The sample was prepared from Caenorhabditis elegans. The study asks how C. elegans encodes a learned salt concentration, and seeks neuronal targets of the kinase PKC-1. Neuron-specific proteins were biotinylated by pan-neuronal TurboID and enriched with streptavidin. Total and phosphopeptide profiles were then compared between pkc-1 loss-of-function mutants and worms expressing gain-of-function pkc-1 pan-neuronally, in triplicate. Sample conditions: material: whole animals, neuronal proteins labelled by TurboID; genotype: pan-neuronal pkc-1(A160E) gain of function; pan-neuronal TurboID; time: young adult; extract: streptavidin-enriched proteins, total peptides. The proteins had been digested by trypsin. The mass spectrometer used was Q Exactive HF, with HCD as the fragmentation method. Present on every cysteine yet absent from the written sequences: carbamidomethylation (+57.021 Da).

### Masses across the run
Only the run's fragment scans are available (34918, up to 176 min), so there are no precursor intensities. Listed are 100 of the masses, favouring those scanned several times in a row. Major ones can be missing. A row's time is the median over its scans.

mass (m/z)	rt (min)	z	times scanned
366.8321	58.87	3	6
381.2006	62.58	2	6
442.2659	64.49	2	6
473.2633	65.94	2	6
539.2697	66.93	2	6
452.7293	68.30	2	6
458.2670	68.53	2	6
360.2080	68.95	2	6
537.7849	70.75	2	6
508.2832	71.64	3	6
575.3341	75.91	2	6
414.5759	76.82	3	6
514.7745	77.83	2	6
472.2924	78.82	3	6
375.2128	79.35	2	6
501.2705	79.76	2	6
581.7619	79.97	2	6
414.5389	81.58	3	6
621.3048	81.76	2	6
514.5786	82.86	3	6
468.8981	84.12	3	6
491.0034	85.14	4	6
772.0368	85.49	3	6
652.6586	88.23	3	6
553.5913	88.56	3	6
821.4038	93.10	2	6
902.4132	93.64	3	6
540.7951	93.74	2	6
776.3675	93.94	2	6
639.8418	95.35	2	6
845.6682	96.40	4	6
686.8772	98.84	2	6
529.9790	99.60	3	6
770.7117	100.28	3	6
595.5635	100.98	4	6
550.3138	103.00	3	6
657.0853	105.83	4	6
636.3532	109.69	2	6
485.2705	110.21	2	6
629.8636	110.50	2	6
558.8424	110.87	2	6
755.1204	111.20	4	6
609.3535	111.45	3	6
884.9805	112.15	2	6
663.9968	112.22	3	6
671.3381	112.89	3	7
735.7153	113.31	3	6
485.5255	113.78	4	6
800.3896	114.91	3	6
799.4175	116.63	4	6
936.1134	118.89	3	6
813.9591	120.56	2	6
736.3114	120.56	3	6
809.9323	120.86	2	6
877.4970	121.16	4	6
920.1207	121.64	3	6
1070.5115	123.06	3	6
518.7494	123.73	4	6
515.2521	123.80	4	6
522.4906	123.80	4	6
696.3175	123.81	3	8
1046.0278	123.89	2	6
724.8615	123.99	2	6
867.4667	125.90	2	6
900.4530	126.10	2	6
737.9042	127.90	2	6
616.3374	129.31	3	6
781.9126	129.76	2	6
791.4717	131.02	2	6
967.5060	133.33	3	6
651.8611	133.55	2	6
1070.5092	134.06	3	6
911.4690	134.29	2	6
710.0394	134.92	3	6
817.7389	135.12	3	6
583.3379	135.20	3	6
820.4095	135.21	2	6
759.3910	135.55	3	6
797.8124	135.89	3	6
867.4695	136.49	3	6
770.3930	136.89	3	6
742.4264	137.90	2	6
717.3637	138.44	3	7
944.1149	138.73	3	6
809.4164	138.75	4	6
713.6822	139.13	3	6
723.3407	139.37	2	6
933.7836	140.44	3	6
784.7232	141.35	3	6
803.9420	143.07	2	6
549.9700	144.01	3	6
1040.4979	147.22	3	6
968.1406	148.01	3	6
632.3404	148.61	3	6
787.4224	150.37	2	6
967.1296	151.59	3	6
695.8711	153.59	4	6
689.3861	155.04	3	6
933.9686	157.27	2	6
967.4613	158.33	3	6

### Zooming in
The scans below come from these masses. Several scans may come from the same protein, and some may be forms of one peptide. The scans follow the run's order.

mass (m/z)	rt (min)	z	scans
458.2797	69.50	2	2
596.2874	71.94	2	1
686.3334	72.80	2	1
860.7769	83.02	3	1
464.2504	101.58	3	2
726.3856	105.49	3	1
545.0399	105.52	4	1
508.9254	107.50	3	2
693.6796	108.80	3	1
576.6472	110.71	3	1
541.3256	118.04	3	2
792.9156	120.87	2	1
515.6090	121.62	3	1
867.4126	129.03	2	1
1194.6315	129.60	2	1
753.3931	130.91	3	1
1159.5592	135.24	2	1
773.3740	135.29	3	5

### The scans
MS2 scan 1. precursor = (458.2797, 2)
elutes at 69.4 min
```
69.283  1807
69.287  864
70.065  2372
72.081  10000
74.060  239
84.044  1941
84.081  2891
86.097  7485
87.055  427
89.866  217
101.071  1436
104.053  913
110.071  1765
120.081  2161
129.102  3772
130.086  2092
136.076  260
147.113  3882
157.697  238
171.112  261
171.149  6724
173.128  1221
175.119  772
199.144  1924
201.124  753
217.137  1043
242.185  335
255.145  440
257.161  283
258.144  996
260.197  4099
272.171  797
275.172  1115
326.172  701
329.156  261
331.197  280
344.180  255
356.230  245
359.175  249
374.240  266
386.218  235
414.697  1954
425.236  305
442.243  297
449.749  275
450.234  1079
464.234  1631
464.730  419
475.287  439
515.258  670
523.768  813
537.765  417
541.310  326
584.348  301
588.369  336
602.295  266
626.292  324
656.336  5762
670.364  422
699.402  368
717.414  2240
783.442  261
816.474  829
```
Annotation: y1+ = 147.11, y2+ = 275.17, y3+ = 374.24, y4+ = 475.29, y5+ = 588.37, y6+ = 717.41, b2+ = 199.14, y1-H2O+ = 129.10, y1-NH3+ = 130.09, y2-H2O+ = 257.16, y2-NH3+ = 258.14, y3-H2O+ = 356.23, y6-H2O+ = 699.40, a2+ = 171.15, int TV-CO = 173.13, int TV = 201.12, int EIT-H2O = 326.17, int EIT = 344.18, imm V = 72.08, imm T = 74.06, imm E-H2O = 84.04, imm K-NH3 = 84.08, imm L/I = 86.10, imm Q = 101.07
Top hit: VVEITVQK
Chance of being right: 0.99
Protein: Co-chaperone protein daf-41 (daf-41, Q23280)

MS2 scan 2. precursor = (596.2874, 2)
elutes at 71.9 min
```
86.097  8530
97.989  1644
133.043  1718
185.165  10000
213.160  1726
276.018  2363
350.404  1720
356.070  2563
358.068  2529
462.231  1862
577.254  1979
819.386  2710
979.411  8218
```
Annotation: y4+ = 462.23, y5+ = 577.25, y7+ = 819.39, y8+ = 979.41, b2+ = 213.16, a2+ = 185.17, imm L/I = 86.10, imm C(cam) = 133.04
Top hit: LVCELDSAER
Chance of being right: 0.90
Protein: SH3 domain-containing GRB2-like protein (dnbp-1, G5ECK4)

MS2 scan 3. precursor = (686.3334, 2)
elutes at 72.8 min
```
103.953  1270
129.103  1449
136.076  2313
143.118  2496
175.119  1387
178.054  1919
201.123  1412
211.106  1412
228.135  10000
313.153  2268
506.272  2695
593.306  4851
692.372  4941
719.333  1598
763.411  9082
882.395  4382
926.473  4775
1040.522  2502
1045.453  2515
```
Annotation: y1+ = 175.12, y4+ = 506.27, y5+ = 593.31, y6+ = 692.37, y7+ = 763.41, y8+ = 926.47, y9+ = 1040.52, b4-H2O+ = 313.15, imm Y = 136.08
Top hit: AATSNYAVSPYAR isolated at M+1
Chance of being right: 0.80
Other candidates: AATSN(+0.98)YAVSPYAR (0.10)
Protein: SH3 domain-containing GRB2-like protein (dnbp-1, G5ECK4)

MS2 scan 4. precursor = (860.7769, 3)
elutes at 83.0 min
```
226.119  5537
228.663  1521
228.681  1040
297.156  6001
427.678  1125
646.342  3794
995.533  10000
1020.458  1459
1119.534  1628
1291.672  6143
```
Annotation: y9+ = 995.53, y12+ = 1291.67, y12++ = 646.34, b10+ = 1020.46, b11+ = 1119.53, int PQ = 226.12, int APQ = 297.16
Top hit: SAQFTGQTAQVVAPQAPVQNQNAPK
Chance of being right: 0.60
Protein: SH3 domain-containing GRB2-like protein (dnbp-1, G5ECK4), if the peptide is right

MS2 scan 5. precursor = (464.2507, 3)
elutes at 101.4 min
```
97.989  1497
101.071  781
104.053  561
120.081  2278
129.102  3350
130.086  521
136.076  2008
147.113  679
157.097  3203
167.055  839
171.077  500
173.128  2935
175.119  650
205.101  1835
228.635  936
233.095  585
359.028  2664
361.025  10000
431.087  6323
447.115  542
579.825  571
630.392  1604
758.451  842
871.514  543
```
Annotation: y1+ = 175.12, y5+ = 630.39, y6+ = 758.45, y10++ = 579.83, b2+ = 233.10, a2+ = 205.10, imm Q = 101.07, imm M = 104.05
Top hit: TMESALQDIVKR
Chance of being right: 0.90
Protein: SH3 domain-containing GRB2-like protein (dnbp-1, G5ECK4)

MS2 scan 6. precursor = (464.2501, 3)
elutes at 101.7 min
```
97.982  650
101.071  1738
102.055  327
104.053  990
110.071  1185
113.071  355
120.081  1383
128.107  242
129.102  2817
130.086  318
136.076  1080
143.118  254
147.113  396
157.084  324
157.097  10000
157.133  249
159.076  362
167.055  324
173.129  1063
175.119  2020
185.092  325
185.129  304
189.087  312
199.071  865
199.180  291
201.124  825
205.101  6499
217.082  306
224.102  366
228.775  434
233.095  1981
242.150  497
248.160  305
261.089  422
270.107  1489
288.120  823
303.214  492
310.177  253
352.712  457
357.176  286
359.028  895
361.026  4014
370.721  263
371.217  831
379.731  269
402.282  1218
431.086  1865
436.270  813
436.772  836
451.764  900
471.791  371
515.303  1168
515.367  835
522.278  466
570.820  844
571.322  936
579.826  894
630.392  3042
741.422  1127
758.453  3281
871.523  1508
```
The same precursor as scan 5 and at about the same time. The peaks in common include that scan's b2+, y1+, y5+, y6+ and y10++.
Annotation: y1+ = 175.12, y2+ = 303.21, y3+ = 402.28, y4+ = 515.37, y5+ = 630.39, y6+ = 758.45, y6++ = 379.73, y7++ = 436.27, y8++ = 471.79, y9++ = 515.30, y10++ = 579.83, b2+ = 233.10, y6-NH3+ = 741.42, y6-H2O++ = 370.72, y6-NH3++ = 371.22, y10-H2O++ = 570.82, a2+ = 205.10, int AL-CO = 157.13, int SA = 159.08, int AL = 185.13, int ES-CO = 189.09, int ES-H2O = 199.07, int ES = 217.08, int LQ = 242.15, int ME = 261.09, int ESA-H2O = 270.11, int ESA = 288.12, int LQD = 357.18, imm Q = 101.07, imm E = 102.06, imm M = 104.05, y7++ 13C = 436.77, y10-H2O++ 13C = 571.32
Top hit: TMESALQDIVKR
Chance of being right: 0.99
Protein: SH3 domain-containing GRB2-like protein (dnbp-1, G5ECK4)

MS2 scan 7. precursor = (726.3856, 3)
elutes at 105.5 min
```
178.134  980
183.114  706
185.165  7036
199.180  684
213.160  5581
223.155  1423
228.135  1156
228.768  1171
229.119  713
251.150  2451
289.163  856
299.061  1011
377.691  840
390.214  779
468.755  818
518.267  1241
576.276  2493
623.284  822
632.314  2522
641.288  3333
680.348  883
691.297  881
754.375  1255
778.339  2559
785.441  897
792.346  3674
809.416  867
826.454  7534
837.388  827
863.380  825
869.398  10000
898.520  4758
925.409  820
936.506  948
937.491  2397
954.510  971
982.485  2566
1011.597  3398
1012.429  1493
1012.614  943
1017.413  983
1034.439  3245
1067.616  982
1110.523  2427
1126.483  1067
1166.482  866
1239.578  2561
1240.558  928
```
Annotation: y7+ = 826.45, y8+ = 954.51, y9+ = 1067.62, b2+ = 251.15, b6+ = 641.29, b7+ = 754.38, b7++ = 377.69, b8+ = 869.40, b9+ = 982.49, b10+ = 1110.52, y7-NH3+ = 809.42, y8-NH3+ = 937.49, b6-H2O+ = 623.28, a2+ = 223.16, int PFNHAI = 680.35
Top hit: HLSSSEIDLQLQPFNHAIK
Chance of being right: 0.90
Protein: SH3 domain-containing GRB2-like protein (dnbp-1, G5ECK4)

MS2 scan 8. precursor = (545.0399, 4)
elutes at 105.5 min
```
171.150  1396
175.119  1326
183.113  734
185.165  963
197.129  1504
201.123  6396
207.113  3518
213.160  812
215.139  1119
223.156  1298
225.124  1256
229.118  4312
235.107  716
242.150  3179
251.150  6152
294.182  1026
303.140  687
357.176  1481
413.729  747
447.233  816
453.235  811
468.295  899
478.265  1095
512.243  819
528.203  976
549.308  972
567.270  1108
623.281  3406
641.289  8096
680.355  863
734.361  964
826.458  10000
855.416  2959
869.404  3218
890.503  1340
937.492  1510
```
Same neutral mass as scan 7, in a different charge state and at about the same time. Recurring here: that scan's b2+, b6+, b8+ and y7+.
Annotation: y4+ = 468.30, y7+ = 826.46, y7++ = 413.73, b2+ = 251.15, b5+ = 512.24, b6+ = 641.29, b8+ = 869.40, b15++ = 855.42, y8-NH3+ = 937.49, b6-H2O+ = 623.28, a2+ = 223.16, int LS-H2O = 183.11, int LS = 201.12, int ID = 229.12, int LQ = 242.15, int DLQ = 357.18, int PFNHA = 567.27, int PFNHAI = 680.36
Top hit: HLSSSEIDLQLQPFNHAIK
Chance of being right: 0.90
Protein: SH3 domain-containing GRB2-like protein (dnbp-1, G5ECK4)

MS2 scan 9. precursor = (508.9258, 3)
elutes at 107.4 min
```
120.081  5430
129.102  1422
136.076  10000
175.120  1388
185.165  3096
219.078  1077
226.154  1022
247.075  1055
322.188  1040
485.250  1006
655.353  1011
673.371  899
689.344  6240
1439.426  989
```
Annotation: y1+ = 175.12, y2+ = 322.19, y3+ = 485.25, y5+ = 689.34, b2+ = 226.15, b6+ = 673.37, b6-H2O+ = 655.35, imm F = 120.08, imm Y = 136.08
Top hit: KPFAQTYGFYFR
Chance of being right: 0.99
Protein: SH3 domain-containing GRB2-like protein (dnbp-1, G5ECK4)

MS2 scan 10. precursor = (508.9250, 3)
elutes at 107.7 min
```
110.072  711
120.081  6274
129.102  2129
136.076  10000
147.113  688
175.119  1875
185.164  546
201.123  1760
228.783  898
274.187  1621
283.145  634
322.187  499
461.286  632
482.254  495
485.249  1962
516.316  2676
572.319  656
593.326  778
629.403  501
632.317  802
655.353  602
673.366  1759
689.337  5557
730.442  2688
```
Same precursor as scan 9 and at about the same time. Shared peaks include scan 9's b6+, y1+, y2+, y3+ and y5+.
Annotation: y1+ = 175.12, y2+ = 322.19, y3+ = 485.25, y4+ = 632.32, y5+ = 689.34, b5+ = 572.32, b6+ = 673.37, b6-H2O+ = 655.35, imm F = 120.08, imm Y = 136.08
Top hit: KPFAQTYGFYFR
Chance of being right: 0.99
Protein: SH3 domain-containing GRB2-like protein (dnbp-1, G5ECK4)

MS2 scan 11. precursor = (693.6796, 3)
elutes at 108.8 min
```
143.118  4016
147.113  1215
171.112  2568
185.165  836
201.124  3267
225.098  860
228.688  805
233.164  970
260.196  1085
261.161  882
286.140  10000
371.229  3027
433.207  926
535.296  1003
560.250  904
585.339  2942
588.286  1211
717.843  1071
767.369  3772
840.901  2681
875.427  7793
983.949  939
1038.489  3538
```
Annotation: y1+ = 147.11, y2+ = 260.20, y8+ = 875.43, y9+ = 1038.49, y13++ = 717.84, y14++ = 767.37, y15++ = 840.90, b2+ = 171.11, b3+ = 286.14, a2+ = 143.12, int SH = 225.10, int IF-CO = 233.16, int IF = 261.16, int GDIF = 433.21
Top hit: LGDIFVATSHYPQDSGMLK
Chance of being right: 0.99
Protein: SH3 domain-containing GRB2-like protein (dnbp-1, G5ECK4)

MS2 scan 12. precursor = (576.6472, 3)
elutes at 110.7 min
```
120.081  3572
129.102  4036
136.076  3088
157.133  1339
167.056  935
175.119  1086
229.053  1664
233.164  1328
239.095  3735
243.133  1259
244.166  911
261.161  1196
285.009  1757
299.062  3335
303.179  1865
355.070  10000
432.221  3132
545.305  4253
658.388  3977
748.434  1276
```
Annotation: y1+ = 175.12, y2+ = 303.18, y3+ = 432.22, y4+ = 545.31, y5+ = 658.39
Top hit: GKELINDATQLLEQR
Chance of being right: 0.90
Protein: Probable ribosome biogenesis protein RLP24 (rsl-24D1, Q17606)

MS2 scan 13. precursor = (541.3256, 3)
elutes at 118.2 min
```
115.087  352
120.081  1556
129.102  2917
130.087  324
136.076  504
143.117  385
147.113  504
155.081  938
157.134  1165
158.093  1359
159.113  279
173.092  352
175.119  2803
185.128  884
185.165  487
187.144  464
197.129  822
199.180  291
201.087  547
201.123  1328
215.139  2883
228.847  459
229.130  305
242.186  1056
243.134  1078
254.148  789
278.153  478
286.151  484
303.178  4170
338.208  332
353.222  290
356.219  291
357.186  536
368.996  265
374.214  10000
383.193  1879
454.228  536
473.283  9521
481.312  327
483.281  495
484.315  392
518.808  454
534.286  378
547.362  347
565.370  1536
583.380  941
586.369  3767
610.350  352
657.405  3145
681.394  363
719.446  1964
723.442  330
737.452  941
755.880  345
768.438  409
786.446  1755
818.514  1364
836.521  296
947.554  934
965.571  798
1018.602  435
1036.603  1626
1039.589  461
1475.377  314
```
Annotation: y1+ = 175.12, y3+ = 303.18, y4+ = 374.21, y5+ = 473.28, y6+ = 586.37, y7+ = 657.41, y8+ = 786.45, y11+ = 1039.59, b2+ = 243.13, b3+ = 356.22, b4+ = 484.32, b5+ = 583.38, b7+ = 737.45, b8+ = 836.52, b9+ = 965.57, b9++ = 483.28, b10+ = 1036.60, b10++ = 518.81, y1-NH3+ = 158.09, y2-NH3+ = 229.13, y3-NH3+ = 286.15, y4-NH3+ = 357.19, y8-H2O+ = 768.44, b3-H2O+ = 338.21, b5-H2O+ = 565.37, b7-H2O+ = 719.45, b8-H2O+ = 818.51, b9-H2O+ = 947.55, b10-H2O+ = 1018.60, a2+ = 215.14, int PG = 155.08, int AL-CO = 157.13, int EA-CO = 173.09, int AL = 185.13, int VP = 197.13, int EA = 201.09, int LK = 242.19, int VPG = 254.15, int PGVE = 383.19, int PGVEA = 454.23
Top hit: ELLKVPGVEALVAGAR
Chance of being right: 0.99
Protein: NAD(P)-binding protein (dhs-12, G5EG13)

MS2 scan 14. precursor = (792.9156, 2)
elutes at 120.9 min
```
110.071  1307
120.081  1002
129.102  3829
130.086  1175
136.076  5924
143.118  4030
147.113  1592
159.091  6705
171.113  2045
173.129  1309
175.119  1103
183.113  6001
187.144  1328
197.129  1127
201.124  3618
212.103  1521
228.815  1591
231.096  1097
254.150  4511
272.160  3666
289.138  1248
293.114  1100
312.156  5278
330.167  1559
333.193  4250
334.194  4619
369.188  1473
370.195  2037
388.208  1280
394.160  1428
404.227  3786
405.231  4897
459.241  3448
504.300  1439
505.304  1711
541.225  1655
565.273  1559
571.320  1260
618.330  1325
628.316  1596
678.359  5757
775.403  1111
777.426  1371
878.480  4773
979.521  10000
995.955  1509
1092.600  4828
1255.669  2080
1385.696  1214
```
Annotation: y1+ = 175.12, y5+ = 565.27, y6+ = 678.36, y7+ = 777.43, y8+ = 878.48, y9+ = 979.52, y10+ = 1092.60, y11+ = 1255.67, b2+ = 201.12, b3+ = 330.17, y2-NH3+ = 289.14, b2-H2O+ = 183.11, b3-H2O+ = 312.16, a2+ = 173.13, int TE = 231.10, int EY = 293.11, int TEY = 394.16, imm Y = 136.08
Top hit: VTEYLTTVLATSMR
Chance of being right: 0.99
Protein: SH3 domain-containing GRB2-like protein (dnbp-1, G5ECK4)

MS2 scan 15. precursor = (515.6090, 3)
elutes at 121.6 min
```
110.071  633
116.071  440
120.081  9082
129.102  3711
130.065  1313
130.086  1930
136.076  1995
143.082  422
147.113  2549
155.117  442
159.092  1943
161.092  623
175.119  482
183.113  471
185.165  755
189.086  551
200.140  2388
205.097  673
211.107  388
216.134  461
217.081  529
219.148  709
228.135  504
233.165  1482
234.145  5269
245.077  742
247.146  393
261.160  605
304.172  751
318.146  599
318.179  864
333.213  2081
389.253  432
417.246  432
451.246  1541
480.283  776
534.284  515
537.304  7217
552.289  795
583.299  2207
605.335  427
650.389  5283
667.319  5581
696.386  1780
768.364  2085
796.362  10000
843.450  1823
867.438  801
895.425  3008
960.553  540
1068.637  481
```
Annotation: y1+ = 147.11, y2+ = 234.15, y3+ = 333.21, y4+ = 480.28, y5+ = 537.30, y6+ = 650.39, b2+ = 304.17, b3+ = 451.25, b4+ = 552.29, b5+ = 667.32, b6+ = 796.36, b7+ = 895.43, y1-H2O+ = 129.10, y1-NH3+ = 130.09, y2-H2O+ = 216.13, b4-H2O+ = 534.28, a6+ = 768.36, a7+ = 867.44, int TD-CO = 189.09, int GF = 205.10, int TD = 217.08, int FV-CO = 219.15, int DE = 245.08, int FV = 247.15, int IGF = 318.18, int VIGF = 417.25, imm F = 120.08
Top hit: RFFTDEVIGFVSK
Chance of being right: 0.99
Protein: Dual specificity mitogen-activated protein kinase kinase mek-2 (mek-2, Q10664)

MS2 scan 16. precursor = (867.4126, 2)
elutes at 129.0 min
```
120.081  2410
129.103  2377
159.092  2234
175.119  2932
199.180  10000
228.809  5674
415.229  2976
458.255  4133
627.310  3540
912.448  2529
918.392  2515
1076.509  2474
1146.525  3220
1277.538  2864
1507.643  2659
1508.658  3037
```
Annotation: y1+ = 175.12, y3+ = 458.26, y6+ = 918.39, y8+ = 1146.53, y9+ = 1277.54, y11+ = 1507.64, y4-NH3+ = 627.31, a2+ = 199.18, imm W = 159.09, y11+ 13C = 1508.66
Top hit: LIETMEVCNWPWR
Chance of being right: 0.99
Protein: UAE_UbL domain-containing protein (CELE_Y71F9AL.12, A0A4V0IJP4)

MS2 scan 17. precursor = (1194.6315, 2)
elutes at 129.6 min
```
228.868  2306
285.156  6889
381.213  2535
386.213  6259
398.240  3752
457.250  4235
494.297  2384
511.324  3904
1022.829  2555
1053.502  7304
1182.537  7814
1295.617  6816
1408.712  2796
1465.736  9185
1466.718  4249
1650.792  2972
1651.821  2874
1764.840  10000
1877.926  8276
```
Annotation: y3+ = 386.21, y4+ = 457.25, y10+ = 1053.50, y11+ = 1182.54, y12+ = 1295.62, y13+ = 1408.71, y14+ = 1465.74, y16+ = 1650.79, y17+ = 1764.84, y18+ = 1877.93, b3+ = 285.16, b4+ = 398.24, b5+ = 511.32, b4-NH3+ = 381.21, b5-NH3+ = 494.30
Top hit: GLNLLINNAGLIESYGTTSAPNR
Chance of being right: 0.99
Protein: NAD(P)-binding protein (dhs-12, G5EG13)

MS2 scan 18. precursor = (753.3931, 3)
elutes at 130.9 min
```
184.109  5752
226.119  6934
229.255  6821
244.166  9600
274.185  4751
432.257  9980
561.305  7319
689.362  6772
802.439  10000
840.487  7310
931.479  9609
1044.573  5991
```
Annotation: y2+ = 274.19, y4+ = 432.26, y5+ = 561.31, y6+ = 689.36, y7+ = 802.44, y8+ = 931.48, y9+ = 1044.57, b7+ = 840.49
Top hit: KEDLQLIMNELELQEGTVR
Chance of being right: 0.90
Protein: Nascent polypeptide-associated complex subunit alpha-like UBA domain-containing protein (CELE_F13G3.10, G5ECC1)

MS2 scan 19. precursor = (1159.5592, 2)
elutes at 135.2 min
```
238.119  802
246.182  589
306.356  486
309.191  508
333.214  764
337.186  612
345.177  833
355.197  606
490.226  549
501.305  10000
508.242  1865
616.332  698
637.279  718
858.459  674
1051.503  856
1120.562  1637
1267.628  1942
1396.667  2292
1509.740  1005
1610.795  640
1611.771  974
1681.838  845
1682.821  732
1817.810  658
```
Annotation: y2+ = 246.18, y3+ = 333.21, y5+ = 501.31, y6+ = 616.33, y8+ = 858.46, y10+ = 1120.56, y11+ = 1267.63, y12+ = 1396.67, y13+ = 1509.74, y14+ = 1610.80, y15+ = 1681.84, b3+ = 345.18, b4+ = 508.24, b5+ = 637.28, b9+ = 1051.50, b15+ = 1817.81, b4-H2O+ = 490.23, int PASV = 355.20
Top hit: TDKYEATLEFFDEIDPASVK
Chance of being right: 0.99
Protein: Co-chaperone protein daf-41 (daf-41, Q23280)

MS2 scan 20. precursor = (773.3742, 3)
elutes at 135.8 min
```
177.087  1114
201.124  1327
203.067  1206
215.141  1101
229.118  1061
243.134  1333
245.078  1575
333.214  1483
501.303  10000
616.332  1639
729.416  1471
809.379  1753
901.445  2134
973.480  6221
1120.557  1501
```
Same neutral mass as scan 19, at another charge. Shared peaks include that scan's y3+, y5+, y6+ and y10+.
Annotation: y3+ = 333.21, y5+ = 501.30, y6+ = 616.33, y7+ = 729.42, y9+ = 973.48, y10+ = 1120.56, int ID-CO = 201.12, int TL = 215.14, int ID = 229.12, int LE = 243.13, int DE = 245.08
Top hit: TDKYEATLEFFDEIDPASVK
Chance of being right: 0.90
Protein: Co-chaperone protein daf-41 (daf-41, Q23280)

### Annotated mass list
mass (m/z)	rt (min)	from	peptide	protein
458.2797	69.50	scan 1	VVEITVQK	daf-41
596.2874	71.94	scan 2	LVCELDSAER	dnbp-1
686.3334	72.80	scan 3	AATSNYAVSPYAR isolated at M+1 (uncertain)	dnbp-1
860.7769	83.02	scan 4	SAQFTGQTAQVVAPQAPVQNQNAPK (uncertain)	dnbp-1, if the peptide is right
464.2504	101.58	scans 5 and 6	TMESALQDIVKR	dnbp-1
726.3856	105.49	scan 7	HLSSSEIDLQLQPFNHAIK	dnbp-1
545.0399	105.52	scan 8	HLSSSEIDLQLQPFNHAIK	dnbp-1
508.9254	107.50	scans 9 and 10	KPFAQTYGFYFR	dnbp-1
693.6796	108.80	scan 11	LGDIFVATSHYPQDSGMLK	dnbp-1
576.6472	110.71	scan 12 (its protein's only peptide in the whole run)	GKELINDATQLLEQR	rsl-24D1 (rests on one peptide)
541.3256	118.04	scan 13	ELLKVPGVEALVAGAR	dhs-12
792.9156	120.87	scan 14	VTEYLTTVLATSMR	dnbp-1
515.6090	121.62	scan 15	RFFTDEVIGFVSK	mek-2
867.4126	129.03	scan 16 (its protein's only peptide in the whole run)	LIETMEVCNWPWR	UAE_UbL domain-containing protein (A0A4V0IJP4) (rests on one peptide)
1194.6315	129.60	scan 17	GLNLLINNAGLIESYGTTSAPNR	dhs-12
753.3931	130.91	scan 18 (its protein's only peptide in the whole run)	KEDLQLIMNELELQEGTVR	Nascent polypeptide-associated complex subunit alpha-like UBA domain-containing protein (G5ECC1) (rests on one peptide)
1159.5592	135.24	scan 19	TDKYEATLEFFDEIDPASVK	daf-41
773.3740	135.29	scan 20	TDKYEATLEFFDEIDPASVK	daf-41

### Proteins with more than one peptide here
- Scans 1, 19 and 20: 2 peptides of Co-chaperone protein daf-41 (daf-41, Q23280). These scans cover residues 45-64 and 72-79 of its 175 residues.
- Scans 2, 3, 5, 6, 7, 8, 9, 10, 11 and 14: 7 peptides of SH3 domain-containing GRB2-like protein (dnbp-1, G5ECK4). These scans cover residues 162-174, 544-555, 572-583, 705-714, 749-767, 839-852 and 995-1013 of its 1523 residues. Scan 4 may belong here too.
- Scans 13 and 17: 2 peptides of NAD(P)-binding protein (dhs-12, G5EG13). These scans cover residues 22-37 and 83-105 of its 255 residues.